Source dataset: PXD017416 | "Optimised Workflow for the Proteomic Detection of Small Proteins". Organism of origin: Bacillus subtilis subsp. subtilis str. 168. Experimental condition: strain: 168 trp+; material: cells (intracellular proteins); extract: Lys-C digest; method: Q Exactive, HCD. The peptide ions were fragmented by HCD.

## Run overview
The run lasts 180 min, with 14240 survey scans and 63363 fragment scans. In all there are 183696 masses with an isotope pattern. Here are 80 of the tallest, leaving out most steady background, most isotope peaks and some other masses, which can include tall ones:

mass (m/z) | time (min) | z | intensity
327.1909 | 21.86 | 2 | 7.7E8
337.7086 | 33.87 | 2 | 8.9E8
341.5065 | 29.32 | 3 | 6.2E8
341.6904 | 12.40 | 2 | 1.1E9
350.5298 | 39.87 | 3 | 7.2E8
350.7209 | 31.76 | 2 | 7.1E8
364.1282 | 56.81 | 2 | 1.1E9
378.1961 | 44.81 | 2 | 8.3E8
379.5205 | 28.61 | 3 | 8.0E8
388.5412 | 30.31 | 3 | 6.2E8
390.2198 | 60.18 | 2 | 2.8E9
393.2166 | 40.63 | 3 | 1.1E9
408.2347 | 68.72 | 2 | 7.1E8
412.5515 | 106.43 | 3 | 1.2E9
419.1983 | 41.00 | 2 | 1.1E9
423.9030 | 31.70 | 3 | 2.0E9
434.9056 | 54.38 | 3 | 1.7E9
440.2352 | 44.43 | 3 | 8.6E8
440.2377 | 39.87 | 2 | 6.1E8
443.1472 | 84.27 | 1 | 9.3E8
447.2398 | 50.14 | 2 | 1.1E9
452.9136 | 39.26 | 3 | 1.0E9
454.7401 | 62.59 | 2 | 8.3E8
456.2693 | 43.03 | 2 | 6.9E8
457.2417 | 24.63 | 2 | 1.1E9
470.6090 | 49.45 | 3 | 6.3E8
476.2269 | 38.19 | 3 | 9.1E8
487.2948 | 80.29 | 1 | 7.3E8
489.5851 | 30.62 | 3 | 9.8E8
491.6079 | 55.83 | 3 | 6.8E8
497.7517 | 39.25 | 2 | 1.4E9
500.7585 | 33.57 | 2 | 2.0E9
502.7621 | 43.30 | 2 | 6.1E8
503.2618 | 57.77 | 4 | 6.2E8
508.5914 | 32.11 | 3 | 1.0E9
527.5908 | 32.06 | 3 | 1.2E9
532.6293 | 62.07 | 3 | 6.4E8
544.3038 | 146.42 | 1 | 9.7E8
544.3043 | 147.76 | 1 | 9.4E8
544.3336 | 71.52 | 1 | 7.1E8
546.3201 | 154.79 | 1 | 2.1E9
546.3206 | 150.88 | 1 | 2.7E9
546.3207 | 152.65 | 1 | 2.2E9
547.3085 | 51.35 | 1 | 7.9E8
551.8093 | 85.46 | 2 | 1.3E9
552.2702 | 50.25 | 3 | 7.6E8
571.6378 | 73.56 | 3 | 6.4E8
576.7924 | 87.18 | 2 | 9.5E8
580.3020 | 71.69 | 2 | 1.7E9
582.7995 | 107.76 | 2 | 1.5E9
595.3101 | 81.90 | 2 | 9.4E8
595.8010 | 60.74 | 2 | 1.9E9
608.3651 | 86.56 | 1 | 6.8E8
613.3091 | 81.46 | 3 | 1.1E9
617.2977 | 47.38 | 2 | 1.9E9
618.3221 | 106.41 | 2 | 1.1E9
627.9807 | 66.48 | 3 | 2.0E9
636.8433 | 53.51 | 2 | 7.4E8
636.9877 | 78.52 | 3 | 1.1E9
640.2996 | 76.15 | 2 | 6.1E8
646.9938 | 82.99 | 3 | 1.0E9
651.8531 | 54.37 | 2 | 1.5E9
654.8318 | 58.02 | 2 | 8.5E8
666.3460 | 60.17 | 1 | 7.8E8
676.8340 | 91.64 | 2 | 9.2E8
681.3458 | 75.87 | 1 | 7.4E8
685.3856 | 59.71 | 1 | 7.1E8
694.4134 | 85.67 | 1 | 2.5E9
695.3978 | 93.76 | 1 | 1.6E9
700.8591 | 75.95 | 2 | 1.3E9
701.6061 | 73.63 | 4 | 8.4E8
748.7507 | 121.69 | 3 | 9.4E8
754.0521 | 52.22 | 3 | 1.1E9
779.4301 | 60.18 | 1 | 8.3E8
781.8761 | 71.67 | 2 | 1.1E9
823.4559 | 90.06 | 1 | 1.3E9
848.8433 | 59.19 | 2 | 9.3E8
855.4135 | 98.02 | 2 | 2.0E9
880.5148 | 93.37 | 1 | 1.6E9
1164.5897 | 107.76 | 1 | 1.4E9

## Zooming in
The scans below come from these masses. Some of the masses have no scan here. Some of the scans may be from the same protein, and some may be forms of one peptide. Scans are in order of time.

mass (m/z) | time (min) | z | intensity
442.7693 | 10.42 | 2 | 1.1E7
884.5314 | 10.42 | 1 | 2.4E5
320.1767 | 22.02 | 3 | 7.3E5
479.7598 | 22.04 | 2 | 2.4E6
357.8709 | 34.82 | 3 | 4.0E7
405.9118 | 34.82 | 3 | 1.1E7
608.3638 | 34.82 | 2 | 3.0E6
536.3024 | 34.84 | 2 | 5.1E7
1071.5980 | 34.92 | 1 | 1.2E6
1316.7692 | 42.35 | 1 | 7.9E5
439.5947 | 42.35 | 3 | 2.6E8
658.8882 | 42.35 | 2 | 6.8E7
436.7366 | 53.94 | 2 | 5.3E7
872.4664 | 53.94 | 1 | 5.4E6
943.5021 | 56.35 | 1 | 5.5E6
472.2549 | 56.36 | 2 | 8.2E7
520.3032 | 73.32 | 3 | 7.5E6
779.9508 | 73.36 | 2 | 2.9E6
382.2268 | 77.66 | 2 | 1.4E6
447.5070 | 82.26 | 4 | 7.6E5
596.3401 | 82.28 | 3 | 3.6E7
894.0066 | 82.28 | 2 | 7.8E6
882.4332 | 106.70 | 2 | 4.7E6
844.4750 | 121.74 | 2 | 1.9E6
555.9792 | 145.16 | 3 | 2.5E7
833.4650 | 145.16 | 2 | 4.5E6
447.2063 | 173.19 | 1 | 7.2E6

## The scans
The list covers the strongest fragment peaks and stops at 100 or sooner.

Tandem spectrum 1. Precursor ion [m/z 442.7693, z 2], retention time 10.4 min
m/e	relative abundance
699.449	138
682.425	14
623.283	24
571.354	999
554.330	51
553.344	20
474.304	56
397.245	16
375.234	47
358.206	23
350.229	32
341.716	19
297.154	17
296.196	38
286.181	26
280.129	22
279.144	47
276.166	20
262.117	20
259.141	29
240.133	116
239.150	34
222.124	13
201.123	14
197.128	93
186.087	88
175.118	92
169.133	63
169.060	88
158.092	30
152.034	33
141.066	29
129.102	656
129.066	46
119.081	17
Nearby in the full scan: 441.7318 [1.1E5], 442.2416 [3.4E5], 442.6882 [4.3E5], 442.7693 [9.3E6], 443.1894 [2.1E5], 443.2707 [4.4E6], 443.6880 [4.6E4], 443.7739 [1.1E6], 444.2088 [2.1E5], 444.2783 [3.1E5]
Likeliest peptide: GQKPVVTR
Est. probability: 0.99
Protein: Large ribosomal subunit protein uL5 (rplE, P12877)
Peak identities: 571.354 is y5, 699.449 is y6, 197.128 is int(PV), 175.118 is y1, 169.060 is b2-NH3, 186.087 is b2, 169.133 is int(PV-CO), 474.304 is y4, 554.330 is y5-NH3, 375.234 is y3, 296.196 is int(PVV), 350.229 is y6^2, 158.092 is a2, 259.141 is y2-NH3, 286.181 is y5^2, 358.206 is y3-NH3, 553.344 is y5-H2O, 276.166 is y2, 341.716 is y6-NH3^2, 297.154 is b3-NH3, 397.245 is int(PVVT), 201.123 is int(VT), 682.425 is y6-NH3

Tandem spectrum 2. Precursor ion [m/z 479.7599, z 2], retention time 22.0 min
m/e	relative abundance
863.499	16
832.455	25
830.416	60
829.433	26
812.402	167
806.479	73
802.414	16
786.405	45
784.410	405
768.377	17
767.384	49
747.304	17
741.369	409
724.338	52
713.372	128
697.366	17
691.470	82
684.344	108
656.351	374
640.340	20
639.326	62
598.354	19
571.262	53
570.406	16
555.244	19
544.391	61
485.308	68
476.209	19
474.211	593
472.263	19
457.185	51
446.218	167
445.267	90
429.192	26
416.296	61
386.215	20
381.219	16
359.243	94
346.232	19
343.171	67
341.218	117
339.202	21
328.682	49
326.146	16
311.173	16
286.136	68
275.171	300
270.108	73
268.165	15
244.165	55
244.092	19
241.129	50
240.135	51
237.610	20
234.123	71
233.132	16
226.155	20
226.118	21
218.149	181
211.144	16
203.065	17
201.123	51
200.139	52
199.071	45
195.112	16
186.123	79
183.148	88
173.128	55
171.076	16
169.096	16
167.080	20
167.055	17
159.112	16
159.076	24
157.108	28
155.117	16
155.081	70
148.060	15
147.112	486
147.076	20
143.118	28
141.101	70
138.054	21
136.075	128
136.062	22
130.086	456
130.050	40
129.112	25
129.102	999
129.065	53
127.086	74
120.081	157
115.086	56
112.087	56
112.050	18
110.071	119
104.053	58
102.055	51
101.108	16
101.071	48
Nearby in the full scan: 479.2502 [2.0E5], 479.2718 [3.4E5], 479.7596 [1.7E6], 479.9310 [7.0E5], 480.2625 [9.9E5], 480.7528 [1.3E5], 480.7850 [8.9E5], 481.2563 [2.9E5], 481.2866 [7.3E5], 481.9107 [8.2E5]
Likeliest peptide: REGMPIGAK
Est. probability: 0.99
Protein: Large ribosomal subunit protein uL5 (rplE, P12877)
Peak identities: 129.102 is y1-H2O, 474.211 is b4, 147.112 is y1, 130.086 is y1-NH3, 741.369 is b7, 784.410 is a8, 656.351 is a6, 275.171 is y3, 218.149 is y2, 446.218 is a4, 812.402 is b8, 713.372 is a7, 684.344 is b6, 183.148 is int(PI-CO), 485.308 is y5, 286.136 is b5^2, 343.171 is b3, 104.053 is imm. M, 112.087 is imm. R-NH3, 129.065 is int(GA), 571.262 is b5, 724.338 is b7-NH3, 200.139 is y2-H2O, 102.055 is imm. E, 201.123 is y2-NH3, 457.185 is b4-NH3, 101.071 is int(GA-CO), 129.112 is a1, 339.202 is int(PIGA), 237.610 is b4^2, 802.414 is y8, 101.108 is imm. K, 326.146 is b3-NH3, 211.144 is int(PI), 268.165 is int(PIG)

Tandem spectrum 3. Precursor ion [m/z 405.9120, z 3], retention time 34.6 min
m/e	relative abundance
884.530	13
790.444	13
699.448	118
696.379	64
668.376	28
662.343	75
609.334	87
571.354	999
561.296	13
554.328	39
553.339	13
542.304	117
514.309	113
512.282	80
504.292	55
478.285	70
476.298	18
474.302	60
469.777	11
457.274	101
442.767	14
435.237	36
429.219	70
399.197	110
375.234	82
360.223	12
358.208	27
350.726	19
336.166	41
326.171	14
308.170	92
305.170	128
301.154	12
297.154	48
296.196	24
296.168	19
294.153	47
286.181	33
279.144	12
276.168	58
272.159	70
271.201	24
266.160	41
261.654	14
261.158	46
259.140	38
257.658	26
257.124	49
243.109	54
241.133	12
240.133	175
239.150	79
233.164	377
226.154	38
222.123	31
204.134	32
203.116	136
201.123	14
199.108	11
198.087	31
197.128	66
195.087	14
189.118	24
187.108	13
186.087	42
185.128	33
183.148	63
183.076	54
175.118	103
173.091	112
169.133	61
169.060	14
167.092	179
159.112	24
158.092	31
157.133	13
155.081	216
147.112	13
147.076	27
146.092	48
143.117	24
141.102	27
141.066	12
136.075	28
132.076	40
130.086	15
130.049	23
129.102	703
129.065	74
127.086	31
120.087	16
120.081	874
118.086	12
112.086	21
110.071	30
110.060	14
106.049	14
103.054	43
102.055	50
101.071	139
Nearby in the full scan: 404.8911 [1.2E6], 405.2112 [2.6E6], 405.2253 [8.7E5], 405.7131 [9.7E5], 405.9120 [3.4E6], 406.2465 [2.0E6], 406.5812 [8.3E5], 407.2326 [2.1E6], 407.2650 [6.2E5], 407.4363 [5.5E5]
Against scan 1, this peptide measures about 331.19 Da heavier. Shared peaks include that scan's y1, y2, y3, y4, y5, y5^2 and y6.
Likeliest peptide: FIAGQKPVVTR
Est. probability: 0.99
Protein: Large ribosomal subunit protein uL5 (rplE, P12877)
Peak identities: 571.354 is y5, 120.081 is imm. F, 233.164 is a2, 101.071 is imm. Q, 699.448 is y6, 175.118 is y1, 457.274 is y4-NH3, 375.234 is y3, 129.065 is int(AG), 478.285 is y9^2, 197.128 is int(PV), 169.133 is int(PV-CO), 474.302 is y4, 276.168 is y2, 257.124 is int(AGQ), 261.158 is b2, 186.087 is int(GQ), 554.328 is y5-NH3, 226.154 is int(KP), 259.140 is y2-NH3, 286.181 is y5^2, 185.128 is int(IA), 158.092 is y1-NH3, 358.208 is y3-NH3, 296.196 is int(PVV), 112.086 is imm. R-NH3, 201.123 is int(VT), 442.767 is y8^2, 157.133 is int(IA-CO), 884.530 is y8, 553.339 is y5-H2O, 469.777 is y9-NH3^2

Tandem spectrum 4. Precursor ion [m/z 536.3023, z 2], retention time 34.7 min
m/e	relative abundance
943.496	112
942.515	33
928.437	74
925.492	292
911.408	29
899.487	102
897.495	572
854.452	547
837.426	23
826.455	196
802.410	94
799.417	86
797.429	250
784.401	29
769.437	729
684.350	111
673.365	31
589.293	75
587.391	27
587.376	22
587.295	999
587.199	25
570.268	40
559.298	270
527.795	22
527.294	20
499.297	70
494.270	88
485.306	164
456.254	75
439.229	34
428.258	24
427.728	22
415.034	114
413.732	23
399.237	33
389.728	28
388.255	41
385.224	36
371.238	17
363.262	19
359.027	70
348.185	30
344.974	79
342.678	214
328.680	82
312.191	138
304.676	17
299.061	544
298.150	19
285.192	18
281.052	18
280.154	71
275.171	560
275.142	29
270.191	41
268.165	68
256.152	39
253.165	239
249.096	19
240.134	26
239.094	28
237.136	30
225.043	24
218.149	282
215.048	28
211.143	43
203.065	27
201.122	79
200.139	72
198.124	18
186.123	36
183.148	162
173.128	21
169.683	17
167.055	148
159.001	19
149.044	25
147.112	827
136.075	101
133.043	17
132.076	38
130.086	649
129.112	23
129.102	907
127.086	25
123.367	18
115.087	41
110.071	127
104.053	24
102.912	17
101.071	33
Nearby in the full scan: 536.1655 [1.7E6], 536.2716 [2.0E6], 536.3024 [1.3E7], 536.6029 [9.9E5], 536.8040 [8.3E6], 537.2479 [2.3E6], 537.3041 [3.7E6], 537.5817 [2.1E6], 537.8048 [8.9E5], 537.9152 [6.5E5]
Relative to scan 2, this peptide measures about 113.08 Da heavier. The peaks in common include scan 2's y1, y2, y3, y5 and y8. Moved by the same mass, divided by the ion's charge: that scan's b3 to 456.254 (b4 here), b4 to 587.295 (b5 here), b5 to 684.350 (b6 here), b5^2 to 342.678 (b6^2 here), b6 to 797.429 (b7 here).
Likeliest peptide: LREGMPIGAK
Est. probability: 0.99
Protein: Large ribosomal subunit protein uL5 (rplE, P12877)
Peak identities: 587.295 is b5, 129.102 is y1-H2O, 147.112 is y1, 769.437 is a7, 130.086 is y1-NH3, 897.495 is a9, 275.171 is y3, 854.452 is b8, 925.492 is b9, 218.149 is y2, 559.298 is a5, 797.429 is b7, 253.165 is b2-NH3, 342.678 is b6^2, 826.455 is a8, 485.306 is y5, 183.148 is int(PI-CO), 684.350 is b6, 802.410 is y8, 201.122 is y2-NH3, 456.254 is b4, 200.139 is y2-H2O, 268.165 is int(PIG), 211.143 is int(PI), 388.255 is y4, 270.191 is b2, 570.268 is b5-NH3, 439.229 is b4-NH3, 399.237 is b3, 673.365 is y7, 784.401 is y8-H2O, 428.258 is a4, 104.053 is imm. M, 837.426 is b8-NH3, 129.112 is imm. R, 427.728 is b8^2, 527.795 is precursor-NH3^2, 527.294 is precursor-H2O^2, 371.238 is a3

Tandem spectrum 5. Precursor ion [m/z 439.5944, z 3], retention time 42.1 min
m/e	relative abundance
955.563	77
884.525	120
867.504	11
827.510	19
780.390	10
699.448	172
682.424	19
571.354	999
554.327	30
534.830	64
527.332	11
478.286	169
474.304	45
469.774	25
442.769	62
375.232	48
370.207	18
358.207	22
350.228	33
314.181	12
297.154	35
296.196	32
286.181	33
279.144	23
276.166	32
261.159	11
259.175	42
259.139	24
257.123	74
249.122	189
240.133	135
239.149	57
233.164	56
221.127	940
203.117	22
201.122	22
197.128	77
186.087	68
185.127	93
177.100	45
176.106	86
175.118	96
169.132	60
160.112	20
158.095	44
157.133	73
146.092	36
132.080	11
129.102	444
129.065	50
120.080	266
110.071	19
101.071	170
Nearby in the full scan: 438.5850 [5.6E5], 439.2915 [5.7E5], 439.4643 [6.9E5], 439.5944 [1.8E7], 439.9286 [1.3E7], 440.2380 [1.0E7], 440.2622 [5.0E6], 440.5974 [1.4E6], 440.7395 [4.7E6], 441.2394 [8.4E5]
Compared with scan 3, this peptide measures about 101.05 Da heavier. Shared peaks include that scan's y3, y4, y5, y5^2, y6, y8, y8^2 and y9^2.
Likeliest peptide: TFIAGQKPVVTR
Est. probability: 0.99
Protein: Large ribosomal subunit protein uL5 (rplE, P12877)
Peak identities: 571.354 is y5, 221.127 is a2, 120.080 is imm. F, 249.122 is b2, 699.448 is y6, 101.071 is imm. Q, 478.286 is y9^2, 884.525 is y8, 175.118 is y1, 185.127 is int(IA), 955.563 is y9, 197.128 is int(PV), 257.123 is int(AGQ), 157.133 is int(IA-CO), 186.087 is int(GQ), 534.830 is y10^2, 442.769 is y8^2, 169.132 is int(PV-CO), 233.164 is int(FI-CO), 129.065 is int(AG), 375.232 is y3, 474.304 is y4, 286.181 is y5^2, 350.228 is y6^2, 276.166 is y2, 296.196 is int(PVV), 554.327 is y5-NH3, 469.774 is y9-NH3^2, 259.139 is y2-NH3, 201.122 is int(VT), 358.207 is y3-NH3, 827.510 is y7, 682.424 is y6-NH3, 370.207 is int(IAGQ), 314.181 is int(GQK), 867.504 is y8-NH3, 261.159 is int(FI)

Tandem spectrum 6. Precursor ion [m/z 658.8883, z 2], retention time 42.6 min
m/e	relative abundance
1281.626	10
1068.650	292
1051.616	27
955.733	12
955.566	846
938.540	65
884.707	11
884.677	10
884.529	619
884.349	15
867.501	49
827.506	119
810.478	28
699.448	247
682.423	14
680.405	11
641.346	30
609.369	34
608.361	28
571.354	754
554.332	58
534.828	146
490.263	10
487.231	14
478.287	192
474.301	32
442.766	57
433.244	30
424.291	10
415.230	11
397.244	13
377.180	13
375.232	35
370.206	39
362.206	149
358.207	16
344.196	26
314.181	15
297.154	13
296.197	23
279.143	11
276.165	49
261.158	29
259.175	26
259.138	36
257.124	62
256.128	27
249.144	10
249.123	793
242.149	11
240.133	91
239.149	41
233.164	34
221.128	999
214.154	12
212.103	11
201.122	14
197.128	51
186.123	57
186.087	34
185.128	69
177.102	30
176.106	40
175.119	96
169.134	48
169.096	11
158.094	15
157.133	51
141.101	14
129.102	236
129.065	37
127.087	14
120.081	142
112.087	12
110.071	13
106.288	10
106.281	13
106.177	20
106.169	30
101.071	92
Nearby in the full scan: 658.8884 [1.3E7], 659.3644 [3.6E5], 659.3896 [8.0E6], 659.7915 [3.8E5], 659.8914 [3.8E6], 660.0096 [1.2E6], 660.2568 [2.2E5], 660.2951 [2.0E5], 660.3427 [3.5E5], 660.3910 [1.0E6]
The same neutral mass as scan 5, at another charge and at about the same time. Recurring here: scan 5's y5, y6, y7, y8, y8^2, y9, y9^2 and y10^2.
Likeliest peptide: TFIAGQKPVVTR
Est. probability: 0.99
Protein: Large ribosomal subunit protein uL5 (rplE, P12877)
Peak identities: 221.128 is a2, 955.566 is y9, 249.123 is b2, 571.354 is y5, 884.529 is y8, 1068.650 is y10, 699.448 is y6, 478.287 is y9^2, 362.206 is b3, 534.828 is y10^2, 120.081 is imm. F, 827.506 is y7, 175.119 is y1, 101.071 is imm. Q, 185.128 is int(IA), 938.540 is y9-NH3, 257.124 is int(AGQ), 554.332 is y5-NH3, 442.766 is y8^2, 197.128 is int(PV), 157.133 is int(IA-CO), 276.165 is y2, 867.501 is y8-NH3, 169.134 is int(PV-CO), 370.206 is int(IAGQ), 129.065 is int(AG), 259.138 is y2-NH3, 375.232 is y3, 233.164 is int(FI-CO), 186.087 is int(GQ), 474.301 is y4, 433.244 is b4, 261.158 is int(FI), 608.361 is y11^2, 810.478 is y7-NH3, 1051.616 is y10-NH3, 344.196 is b3-H2O, 296.197 is int(PVV), 358.207 is y3-NH3, 314.181 is int(GQK), 158.094 is y1-NH3, 201.122 is int(VT), 682.423 is y6-NH3, 397.244 is int(PVVT), 112.087 is imm. R-NH3, 242.149 is int(IAG), 415.230 is b4-H2O, 490.263 is b5, 424.291 is int(KPVV)

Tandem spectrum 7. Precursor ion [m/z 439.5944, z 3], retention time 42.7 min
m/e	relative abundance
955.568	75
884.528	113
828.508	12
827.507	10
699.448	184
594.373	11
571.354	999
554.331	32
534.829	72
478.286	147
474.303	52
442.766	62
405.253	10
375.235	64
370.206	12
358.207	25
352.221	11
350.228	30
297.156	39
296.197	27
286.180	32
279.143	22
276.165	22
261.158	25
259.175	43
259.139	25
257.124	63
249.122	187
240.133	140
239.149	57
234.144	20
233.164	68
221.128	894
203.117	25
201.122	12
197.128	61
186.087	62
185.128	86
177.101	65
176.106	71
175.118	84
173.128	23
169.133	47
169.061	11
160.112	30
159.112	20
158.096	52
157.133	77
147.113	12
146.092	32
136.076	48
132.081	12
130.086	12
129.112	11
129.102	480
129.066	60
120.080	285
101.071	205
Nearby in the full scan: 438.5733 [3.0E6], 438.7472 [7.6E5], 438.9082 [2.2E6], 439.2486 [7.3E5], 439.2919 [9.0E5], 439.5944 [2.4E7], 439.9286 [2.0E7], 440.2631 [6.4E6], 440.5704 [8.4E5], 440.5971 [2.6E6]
Same precursor as scan 5. Recurring here: scan 5's y6, y6^2, y7, y8, y8^2, y9, y9^2 and y10^2.
Likeliest peptide: TFIAGQKPVVTR
Est. probability: 0.99
Protein: Large ribosomal subunit protein uL5 (rplE, P12877)
Peak identities: 571.354 is y5, 221.128 is a2, 120.080 is imm. F, 101.071 is imm. Q, 249.122 is b2, 699.448 is y6, 478.286 is y9^2, 884.528 is y8, 185.128 is int(IA), 175.118 is y1, 157.133 is int(IA-CO), 955.568 is y9, 534.829 is y10^2, 233.164 is int(FI-CO), 375.235 is y3, 257.124 is int(AGQ), 442.766 is y8^2, 186.087 is int(GQ), 197.128 is int(PV), 129.066 is int(AG), 474.303 is y4, 169.133 is int(PV-CO), 286.180 is y5^2, 554.331 is y5-NH3, 350.228 is y6^2, 296.197 is int(PVV), 259.139 is y2-NH3, 261.158 is int(FI), 358.207 is y3-NH3, 173.128 is int(VT-CO), 276.165 is y2, 201.122 is int(VT), 370.206 is int(IAGQ), 129.112 is imm. R, 827.507 is y7, 405.253 is y7-H2O^2

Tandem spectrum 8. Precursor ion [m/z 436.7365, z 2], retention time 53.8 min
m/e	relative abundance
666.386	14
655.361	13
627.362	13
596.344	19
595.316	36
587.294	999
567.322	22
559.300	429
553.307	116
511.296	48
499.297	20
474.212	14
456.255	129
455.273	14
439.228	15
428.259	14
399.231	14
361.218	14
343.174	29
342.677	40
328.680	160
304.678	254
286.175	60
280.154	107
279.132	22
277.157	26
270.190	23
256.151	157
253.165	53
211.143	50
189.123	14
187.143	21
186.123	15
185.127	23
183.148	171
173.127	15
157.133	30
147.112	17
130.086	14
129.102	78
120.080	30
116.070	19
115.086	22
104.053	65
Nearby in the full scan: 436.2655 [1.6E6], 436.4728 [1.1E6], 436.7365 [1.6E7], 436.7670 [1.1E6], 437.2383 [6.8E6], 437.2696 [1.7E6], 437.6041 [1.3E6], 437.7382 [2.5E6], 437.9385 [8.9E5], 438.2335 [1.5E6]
Against scan 4, this peptide measures about 199.13 Da lighter. Recurring here: scan 4's b2, b3, b4, b5 and b6^2. Moved by the same mass: scan 4's y4 to 189.123 (y2 here), y5 to 286.175 (y3 here).
Likeliest peptide: LREGMPIG
Est. probability: 0.95
Protein: Large ribosomal subunit protein uL5 (rplE, P12877)
Peak identities: 587.294 is b5, 559.300 is a5, 183.148 is int(PI-CO), 456.255 is b4, 104.053 is imm. M, 286.175 is y3, 253.165 is b2-NH3, 211.143 is int(PI), 342.677 is b6^2, 270.190 is b2, 439.228 is b4-NH3, 399.231 is b3, 428.259 is a4, 474.212 is int(REGM), 189.123 is y2

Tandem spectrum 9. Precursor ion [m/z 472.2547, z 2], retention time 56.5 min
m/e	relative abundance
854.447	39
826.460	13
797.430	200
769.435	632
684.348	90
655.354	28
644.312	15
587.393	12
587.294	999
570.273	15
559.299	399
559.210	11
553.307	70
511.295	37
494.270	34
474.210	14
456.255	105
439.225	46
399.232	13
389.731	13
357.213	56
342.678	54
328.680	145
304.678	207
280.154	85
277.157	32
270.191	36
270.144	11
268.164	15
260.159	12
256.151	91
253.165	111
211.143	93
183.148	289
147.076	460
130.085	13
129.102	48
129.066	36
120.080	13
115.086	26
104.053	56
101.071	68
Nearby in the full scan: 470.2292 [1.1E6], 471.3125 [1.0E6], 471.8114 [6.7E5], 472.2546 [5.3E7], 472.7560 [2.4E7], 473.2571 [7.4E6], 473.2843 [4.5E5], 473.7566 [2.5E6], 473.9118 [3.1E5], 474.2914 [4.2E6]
Compared with scan 8, this peptide measures about 71.04 Da heavier. The peaks in common include scan 8's b2, b3, b4, b5 and b6^2. Moved by the same mass: that scan's y2 to 260.159 (y3 here), y3 to 357.213 (y4 here).
Likeliest peptide: LREGMPIGA
Est. probability: 0.99
Protein: Large ribosomal subunit protein uL5 (rplE, P12877)
Peak identities: 587.294 is b5, 769.435 is a7, 147.076 is y2, 559.299 is a5, 183.148 is int(PI-CO), 797.430 is b7, 253.165 is b2-NH3, 456.255 is b4, 211.143 is int(PI), 684.348 is b6, 357.213 is y4, 104.053 is imm. M, 342.678 is b6^2, 439.225 is b4-NH3, 854.447 is b8, 129.066 is y2-H2O, 270.191 is b2, 570.273 is b5-NH3, 268.164 is int(PIG), 474.210 is int(REGM), 826.460 is a8, 399.232 is b3, 260.159 is y3

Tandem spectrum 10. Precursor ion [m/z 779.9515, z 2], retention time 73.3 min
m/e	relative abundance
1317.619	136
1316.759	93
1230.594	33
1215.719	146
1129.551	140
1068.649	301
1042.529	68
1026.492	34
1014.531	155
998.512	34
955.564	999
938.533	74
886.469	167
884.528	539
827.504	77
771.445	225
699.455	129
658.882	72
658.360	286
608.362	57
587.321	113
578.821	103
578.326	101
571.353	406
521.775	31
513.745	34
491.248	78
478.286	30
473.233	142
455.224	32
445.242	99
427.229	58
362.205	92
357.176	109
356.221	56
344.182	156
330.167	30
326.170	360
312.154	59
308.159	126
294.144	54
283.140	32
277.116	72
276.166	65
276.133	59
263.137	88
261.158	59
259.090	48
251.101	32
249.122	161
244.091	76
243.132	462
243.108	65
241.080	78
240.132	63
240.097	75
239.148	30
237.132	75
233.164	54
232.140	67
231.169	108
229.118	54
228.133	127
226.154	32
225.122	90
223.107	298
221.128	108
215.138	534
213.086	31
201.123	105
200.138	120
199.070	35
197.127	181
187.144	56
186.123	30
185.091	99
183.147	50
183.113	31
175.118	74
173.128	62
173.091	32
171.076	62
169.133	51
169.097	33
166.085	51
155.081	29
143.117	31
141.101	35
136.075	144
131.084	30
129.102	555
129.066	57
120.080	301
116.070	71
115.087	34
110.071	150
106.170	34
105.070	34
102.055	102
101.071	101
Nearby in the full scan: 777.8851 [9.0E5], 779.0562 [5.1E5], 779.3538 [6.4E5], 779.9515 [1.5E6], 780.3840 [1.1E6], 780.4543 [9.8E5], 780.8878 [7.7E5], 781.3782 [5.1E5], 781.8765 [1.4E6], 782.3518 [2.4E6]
Relative to scan 6, this peptide measures about 242.13 Da heavier. The peaks in common include that scan's y5, y6, y7, y8, y9, y9^2, y10 and y11^2. Shifted by that mass: scan 6's b2 to 491.248 (b4 here).
Likeliest peptide: ELTFIAGQKPVVTR
Est. probability: 0.99
Protein: Large ribosomal subunit protein uL5 (rplE, P12877)
Peak identities: 955.564 is y9, 884.528 is y8, 215.138 is a2, 243.132 is b2, 571.353 is y5, 326.170 is b3-H2O, 1068.649 is y10, 120.080 is imm. F, 197.127 is int(PV), 249.122 is int(TF), 344.182 is b3, 1215.719 is y11, 473.233 is b4-H2O, 699.455 is y6, 221.128 is int(TF-CO), 201.123 is int(VT), 102.055 is a1, 101.071 is imm. Q, 1316.759 is y12, 362.205 is int(LTF), 225.122 is b2-H2O, 491.248 is b4, 827.504 is y7, 175.118 is y1, 938.533 is y9-NH3, 658.882 is y12^2, 276.166 is y2, 173.128 is int(VT-CO), 261.158 is int(FI), 129.066 is int(AG), 608.362 is y11^2, 233.164 is int(FI-CO), 169.133 is int(PV-CO), 226.154 is int(KP), 183.113 is int(VT-H2O), 478.286 is y9^2

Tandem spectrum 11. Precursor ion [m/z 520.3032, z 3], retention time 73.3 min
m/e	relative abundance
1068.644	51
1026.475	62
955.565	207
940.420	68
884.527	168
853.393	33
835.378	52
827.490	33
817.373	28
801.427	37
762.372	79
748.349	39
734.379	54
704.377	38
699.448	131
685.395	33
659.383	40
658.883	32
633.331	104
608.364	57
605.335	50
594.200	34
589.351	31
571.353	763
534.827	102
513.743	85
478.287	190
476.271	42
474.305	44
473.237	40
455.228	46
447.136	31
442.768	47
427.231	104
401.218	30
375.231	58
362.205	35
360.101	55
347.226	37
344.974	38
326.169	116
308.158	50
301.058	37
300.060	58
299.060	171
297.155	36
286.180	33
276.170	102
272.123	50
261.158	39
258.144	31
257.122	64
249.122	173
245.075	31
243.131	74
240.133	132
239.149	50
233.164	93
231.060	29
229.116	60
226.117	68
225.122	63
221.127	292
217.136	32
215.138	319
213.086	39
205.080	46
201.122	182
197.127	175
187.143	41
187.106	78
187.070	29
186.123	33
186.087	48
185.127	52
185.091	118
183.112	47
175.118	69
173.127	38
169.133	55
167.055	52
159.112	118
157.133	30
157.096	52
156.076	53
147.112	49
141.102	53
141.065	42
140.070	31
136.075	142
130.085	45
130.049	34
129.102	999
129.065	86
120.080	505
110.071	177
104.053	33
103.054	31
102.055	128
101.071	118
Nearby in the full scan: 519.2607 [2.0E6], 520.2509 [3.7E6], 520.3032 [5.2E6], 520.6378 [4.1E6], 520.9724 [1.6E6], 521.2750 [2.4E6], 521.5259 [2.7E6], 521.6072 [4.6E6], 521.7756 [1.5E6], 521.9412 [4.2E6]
Same neutral mass as scan 10, in a different charge state and at about the same time. Recurring here: scan 10's y5, y6, y8, y9, y9^2, y10, y11^2 and y12^2.
Likeliest peptide: ELTFIAGQKPVVTR
Est. probability: 0.99
Protein: Large ribosomal subunit protein uL5 (rplE, P12877)
Peak identities: 571.353 is y5, 120.080 is imm. F, 215.138 is a2, 955.565 is y9, 478.287 is y9^2, 884.527 is y8, 699.448 is y6, 102.055 is a1, 101.071 is imm. Q, 326.169 is b3-H2O, 276.170 is y2, 534.827 is y10^2, 243.131 is b2, 175.118 is y1, 257.122 is int(AGQ), 225.122 is b2-H2O, 375.231 is y3, 608.364 is y11^2, 1068.644 is y10, 442.768 is y8^2, 474.305 is y4, 659.383 is y12^2 M+1, 473.237 is b4-H2O, 362.205 is int(LTF), 286.180 is y5^2, 658.883 is y12^2

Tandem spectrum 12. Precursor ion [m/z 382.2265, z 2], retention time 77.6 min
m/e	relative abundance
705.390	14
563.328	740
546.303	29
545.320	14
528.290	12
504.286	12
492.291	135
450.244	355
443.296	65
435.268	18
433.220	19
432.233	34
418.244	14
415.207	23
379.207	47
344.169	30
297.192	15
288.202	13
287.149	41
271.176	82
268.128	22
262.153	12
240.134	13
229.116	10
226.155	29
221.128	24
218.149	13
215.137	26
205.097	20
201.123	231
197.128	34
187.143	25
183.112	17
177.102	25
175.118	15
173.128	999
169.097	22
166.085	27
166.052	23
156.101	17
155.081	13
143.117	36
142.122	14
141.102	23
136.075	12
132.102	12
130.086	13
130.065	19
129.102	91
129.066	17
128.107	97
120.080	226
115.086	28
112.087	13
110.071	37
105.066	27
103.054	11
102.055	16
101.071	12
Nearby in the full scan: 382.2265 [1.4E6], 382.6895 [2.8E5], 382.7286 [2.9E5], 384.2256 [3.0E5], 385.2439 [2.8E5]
Likeliest peptide: SIAGFRL
Est. probability: 0.99
Protein: Large ribosomal subunit protein uL5 (rplE, P12877)
Peak identities: 173.128 is a2, 563.328 is y5, 201.123 is b2, 120.080 is imm. F, 492.291 is y4, 271.176 is y2-NH3, 432.233 is int(AGFR), 546.303 is y5-NH3, 177.102 is int(GF-CO), 205.097 is int(GF), 435.268 is y3, 183.112 is b2-H2O, 129.066 is int(AG), 418.244 is y3-NH3, 112.087 is imm. R-NH3, 288.202 is y2, 132.102 is y1, 101.071 is int(AG-CO)

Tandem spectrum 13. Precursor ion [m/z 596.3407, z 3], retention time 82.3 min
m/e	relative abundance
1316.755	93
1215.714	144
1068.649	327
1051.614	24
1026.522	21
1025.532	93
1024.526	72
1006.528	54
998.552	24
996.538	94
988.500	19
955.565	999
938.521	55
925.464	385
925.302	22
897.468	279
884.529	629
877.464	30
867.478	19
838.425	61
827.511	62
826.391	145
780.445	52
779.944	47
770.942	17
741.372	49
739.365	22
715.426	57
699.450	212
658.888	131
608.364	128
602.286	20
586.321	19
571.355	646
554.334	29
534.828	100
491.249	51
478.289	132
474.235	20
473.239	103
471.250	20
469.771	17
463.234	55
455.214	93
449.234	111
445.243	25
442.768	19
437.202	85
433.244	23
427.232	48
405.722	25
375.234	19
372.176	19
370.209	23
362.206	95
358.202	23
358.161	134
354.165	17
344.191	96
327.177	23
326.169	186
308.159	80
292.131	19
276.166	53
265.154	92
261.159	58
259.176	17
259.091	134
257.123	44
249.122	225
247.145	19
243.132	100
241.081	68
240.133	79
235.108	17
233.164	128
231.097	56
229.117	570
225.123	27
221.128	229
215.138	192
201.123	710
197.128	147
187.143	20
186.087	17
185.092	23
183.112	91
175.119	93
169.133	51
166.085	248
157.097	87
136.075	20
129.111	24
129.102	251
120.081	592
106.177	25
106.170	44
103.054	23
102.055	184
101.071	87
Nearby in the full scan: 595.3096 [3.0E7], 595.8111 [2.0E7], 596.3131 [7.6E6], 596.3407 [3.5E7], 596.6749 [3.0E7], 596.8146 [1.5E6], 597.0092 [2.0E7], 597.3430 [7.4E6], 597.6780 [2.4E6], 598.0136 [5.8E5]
Compared with scan 10, this peptide measures about 228.11 Da heavier. Recurring here: scan 10's y8, y9, y9^2, y10, y11, y11^2, y12 and y12^2.
Likeliest peptide: VEELTFIAGQKPVVTR
Est. probability: 0.99
Protein: Large ribosomal subunit protein uL5 (rplE, P12877)
Peak identities: 955.565 is y9, 201.123 is a2, 571.355 is y5, 884.529 is y8, 120.081 is imm. F, 229.117 is b2, 1068.649 is y10, 221.128 is int(TF-CO), 249.122 is int(TF), 699.450 is y6, 215.138 is int(LT), 102.055 is imm. E, 197.128 is int(PV), 1215.714 is y11, 259.091 is int(EE), 358.161 is b3, 478.289 is y9^2, 658.888 is y12^2, 608.364 is y11^2, 233.164 is int(FI-CO), 534.828 is y10^2, 243.132 is int(EL), 362.206 is int(LTF), 1316.755 is y12, 175.119 is y1, 101.071 is imm. Q, 241.081 is int(EE-H2O), 827.511 is y7, 261.159 is int(FI), 715.426 is y13^2, 231.097 is int(EE-CO), 276.166 is y2, 780.445 is y14^2 M+1, 169.133 is int(PV-CO), 491.249 is int(ELTF), 779.944 is y14^2, 257.123 is int(AGQ), 554.334 is y5-NH3, 225.123 is int(EL-H2O), 1051.614 is y10-NH3, 433.244 is int(TFIA), 370.209 is int(IAGQ), 187.143 is int(LT-CO), 372.176 is int(EEL), 375.234 is y3, 442.768 is y8^2, 770.942 is y14-H2O^2, 469.771 is y9-NH3^2, 186.087 is int(GQ), 354.165 is int(EEL-H2O)

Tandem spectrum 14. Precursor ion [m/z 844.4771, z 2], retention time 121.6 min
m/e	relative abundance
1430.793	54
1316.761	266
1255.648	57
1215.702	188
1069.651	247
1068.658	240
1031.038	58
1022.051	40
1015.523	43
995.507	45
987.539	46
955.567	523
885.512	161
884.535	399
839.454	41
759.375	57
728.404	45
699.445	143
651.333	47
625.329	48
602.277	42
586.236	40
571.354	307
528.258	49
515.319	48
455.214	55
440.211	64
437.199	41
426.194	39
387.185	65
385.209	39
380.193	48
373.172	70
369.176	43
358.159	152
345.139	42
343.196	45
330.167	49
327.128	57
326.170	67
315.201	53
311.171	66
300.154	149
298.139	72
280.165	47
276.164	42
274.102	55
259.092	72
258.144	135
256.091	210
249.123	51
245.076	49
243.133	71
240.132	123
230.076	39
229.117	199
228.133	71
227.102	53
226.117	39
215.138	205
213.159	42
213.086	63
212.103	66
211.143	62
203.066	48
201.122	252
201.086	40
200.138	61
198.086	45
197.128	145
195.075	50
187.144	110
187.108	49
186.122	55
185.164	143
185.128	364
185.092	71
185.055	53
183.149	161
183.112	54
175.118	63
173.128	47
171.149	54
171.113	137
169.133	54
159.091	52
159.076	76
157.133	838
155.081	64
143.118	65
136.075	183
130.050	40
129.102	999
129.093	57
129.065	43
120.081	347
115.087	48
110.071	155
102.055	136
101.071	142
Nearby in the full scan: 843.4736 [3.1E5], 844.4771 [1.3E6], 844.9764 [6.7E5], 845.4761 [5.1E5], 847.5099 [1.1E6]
Relative to scan 13, the neutral mass is about 99.06 Da lighter. The peaks in common include scan 13's y2, y5, y6, y8, y9, y10, y11 and y12.
Likeliest peptide: EELTFIAGQKPVVTR
Est. probability: 0.90
Protein: Large ribosomal subunit protein uL5 (rplE, P12877)
Peak identities: 955.567 is y9, 884.535 is y8, 120.081 is imm. F, 571.354 is y5, 1316.761 is y12, 1068.658 is y10, 1215.702 is y11, 699.445 is y6, 101.071 is imm. Q, 102.055 is a1, 259.092 is b2, 175.118 is y1, 455.214 is b4-H2O, 602.277 is b5-H2O, 276.164 is y2

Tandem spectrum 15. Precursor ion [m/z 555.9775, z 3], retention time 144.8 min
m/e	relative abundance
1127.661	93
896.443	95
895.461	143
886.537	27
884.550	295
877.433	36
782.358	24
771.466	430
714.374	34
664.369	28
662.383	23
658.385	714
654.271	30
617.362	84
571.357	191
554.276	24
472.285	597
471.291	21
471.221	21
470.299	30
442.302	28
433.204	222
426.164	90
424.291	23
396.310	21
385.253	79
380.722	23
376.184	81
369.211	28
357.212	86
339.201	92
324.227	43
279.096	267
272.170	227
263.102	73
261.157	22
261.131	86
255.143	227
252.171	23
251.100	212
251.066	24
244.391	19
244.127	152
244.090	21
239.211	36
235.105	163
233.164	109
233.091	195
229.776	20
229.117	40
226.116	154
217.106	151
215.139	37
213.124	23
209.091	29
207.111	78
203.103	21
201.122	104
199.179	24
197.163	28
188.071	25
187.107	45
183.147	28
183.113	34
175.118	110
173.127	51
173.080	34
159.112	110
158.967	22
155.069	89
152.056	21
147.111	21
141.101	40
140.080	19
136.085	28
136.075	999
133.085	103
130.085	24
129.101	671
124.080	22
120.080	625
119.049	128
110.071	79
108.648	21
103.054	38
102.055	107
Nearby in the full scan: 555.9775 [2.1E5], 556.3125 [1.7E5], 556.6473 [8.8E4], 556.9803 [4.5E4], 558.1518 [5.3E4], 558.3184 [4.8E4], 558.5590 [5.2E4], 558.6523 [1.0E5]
Likeliest peptide: YDFLDKLISVSLPR
Est. probability: 0.99
Protein: Large ribosomal subunit protein uL5 (rplE, P12877)
Peak identities: 136.075 is imm. Y, 658.385 is y6, 120.080 is imm. F, 472.285 is y4, 771.466 is y7, 884.550 is y8, 279.096 is b2, 272.170 is y2, 255.143 is y2-NH3, 251.100 is a2, 571.357 is y5, 235.105 is int(DF-CO), 244.127 is int(DK), 895.461 is b7, 159.112 is int(SV-CO), 175.118 is y1, 233.164 is int(FL-CO), 201.122 is int(IS), 1127.661 is y10, 426.164 is b3, 357.212 is int(LDK), 376.184 is int(DFL), 385.253 is y3, 263.102 is int(DF), 173.127 is int(IS-CO), 187.107 is int(SV), 229.117 is int(LD), 877.433 is b7-H2O, 183.113 is int(IS-H2O), 654.271 is b5, 442.302 is int(KLIS), 782.358 is b6, 261.157 is int(FL)

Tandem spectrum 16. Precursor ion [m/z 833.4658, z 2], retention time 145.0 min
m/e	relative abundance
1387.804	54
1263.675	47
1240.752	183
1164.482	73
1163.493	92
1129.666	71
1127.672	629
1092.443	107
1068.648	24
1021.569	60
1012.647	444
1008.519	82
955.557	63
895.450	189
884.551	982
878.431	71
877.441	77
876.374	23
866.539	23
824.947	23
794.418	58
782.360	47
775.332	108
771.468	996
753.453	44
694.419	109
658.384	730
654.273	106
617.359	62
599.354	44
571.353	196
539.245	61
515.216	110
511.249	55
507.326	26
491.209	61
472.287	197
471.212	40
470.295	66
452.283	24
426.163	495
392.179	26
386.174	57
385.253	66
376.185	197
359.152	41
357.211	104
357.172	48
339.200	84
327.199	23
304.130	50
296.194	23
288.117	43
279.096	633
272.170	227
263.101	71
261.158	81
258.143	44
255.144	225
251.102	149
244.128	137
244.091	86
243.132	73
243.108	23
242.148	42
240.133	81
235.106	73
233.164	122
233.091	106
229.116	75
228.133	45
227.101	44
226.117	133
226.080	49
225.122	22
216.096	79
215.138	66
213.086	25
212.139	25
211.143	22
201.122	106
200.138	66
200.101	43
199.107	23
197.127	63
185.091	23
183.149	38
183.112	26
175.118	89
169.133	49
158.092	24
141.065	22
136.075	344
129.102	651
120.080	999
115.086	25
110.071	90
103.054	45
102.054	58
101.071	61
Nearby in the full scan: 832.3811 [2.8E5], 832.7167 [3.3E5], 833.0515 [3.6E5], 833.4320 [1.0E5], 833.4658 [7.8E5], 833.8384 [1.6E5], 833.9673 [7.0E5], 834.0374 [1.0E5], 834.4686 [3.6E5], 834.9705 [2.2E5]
Same neutral mass as scan 15, in a different charge state and at about the same time. Shared peaks include that scan's y2, y3, y4, y5, y6, y7, y8 and y10.
Likeliest peptide: YDFLDKLISVSLPR
Est. probability: 0.99
Protein: Large ribosomal subunit protein uL5 (rplE, P12877)
Peak identities: 120.080 is imm. F, 771.468 is y7, 884.551 is y8, 658.384 is y6, 279.096 is b2, 1127.672 is y10, 426.163 is b3, 1012.647 is y9, 136.075 is imm. Y, 272.170 is y2, 255.144 is y2-NH3, 376.185 is int(DFL), 472.287 is y4, 571.353 is y5, 895.450 is b7, 1240.752 is y11, 251.102 is a2, 244.128 is int(DK), 233.164 is int(FL-CO), 694.419 is y12^2, 201.122 is int(IS), 654.273 is b5, 357.211 is int(LDK), 175.118 is y1, 261.158 is int(FL), 877.441 is b7-H2O, 229.116 is int(LD), 235.106 is int(DF-CO), 878.431 is b7-NH3, 263.101 is int(DF), 470.295 is int(LDKL), 385.253 is y3, 539.245 is b4, 491.209 is int(DFLD), 511.249 is a4, 782.360 is b6, 753.453 is y7-H2O, 183.149 is int(LP-CO), 183.112 is int(IS-H2O), 158.092 is y1-NH3, 866.539 is y8-H2O, 824.947 is precursor-NH3^2, 211.143 is int(LP)

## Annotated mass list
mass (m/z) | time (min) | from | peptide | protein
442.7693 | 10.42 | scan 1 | GQKPVVTR | rplE
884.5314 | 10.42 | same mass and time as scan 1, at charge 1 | GQKPVVTR | rplE
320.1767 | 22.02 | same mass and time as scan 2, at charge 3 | REGMPIGAK | rplE
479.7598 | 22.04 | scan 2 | REGMPIGAK | rplE
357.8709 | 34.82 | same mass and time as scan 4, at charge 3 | LREGMPIGAK | rplE
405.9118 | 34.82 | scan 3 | FIAGQKPVVTR | rplE
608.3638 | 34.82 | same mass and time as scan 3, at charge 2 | FIAGQKPVVTR | rplE
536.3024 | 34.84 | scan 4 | LREGMPIGAK | rplE
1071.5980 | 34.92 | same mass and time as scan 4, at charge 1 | LREGMPIGAK | rplE
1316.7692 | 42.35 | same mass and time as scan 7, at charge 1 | TFIAGQKPVVTR | rplE
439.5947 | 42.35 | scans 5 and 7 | TFIAGQKPVVTR | rplE
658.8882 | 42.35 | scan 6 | TFIAGQKPVVTR | rplE
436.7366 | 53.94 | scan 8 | LREGMPIG | rplE
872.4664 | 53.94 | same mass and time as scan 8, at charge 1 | LREGMPIG | rplE
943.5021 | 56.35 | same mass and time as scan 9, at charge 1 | LREGMPIGA | rplE
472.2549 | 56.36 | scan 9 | LREGMPIGA | rplE
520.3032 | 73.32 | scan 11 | ELTFIAGQKPVVTR | rplE
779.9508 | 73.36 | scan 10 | ELTFIAGQKPVVTR | rplE
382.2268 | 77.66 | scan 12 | SIAGFRL | rplE
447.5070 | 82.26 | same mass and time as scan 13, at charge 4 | VEELTFIAGQKPVVTR | rplE
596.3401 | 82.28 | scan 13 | VEELTFIAGQKPVVTR | rplE
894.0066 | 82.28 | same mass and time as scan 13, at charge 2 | VEELTFIAGQKPVVTR | rplE
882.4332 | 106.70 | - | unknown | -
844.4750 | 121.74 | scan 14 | EELTFIAGQKPVVTR | rplE
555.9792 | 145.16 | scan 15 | YDFLDKLISVSLPR | rplE
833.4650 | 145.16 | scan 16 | YDFLDKLISVSLPR | rplE
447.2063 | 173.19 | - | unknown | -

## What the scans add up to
- Scans 1, 2, 3, 4, 5, 6, 7, 8, 9, 10, 11, 12, 13, 14, 15 and 16: 12 peptides of Large ribosomal subunit protein uL5 (rplE, P12877). These scans cover residues 54-69, 73-88 and 97-110 of its 179 residues.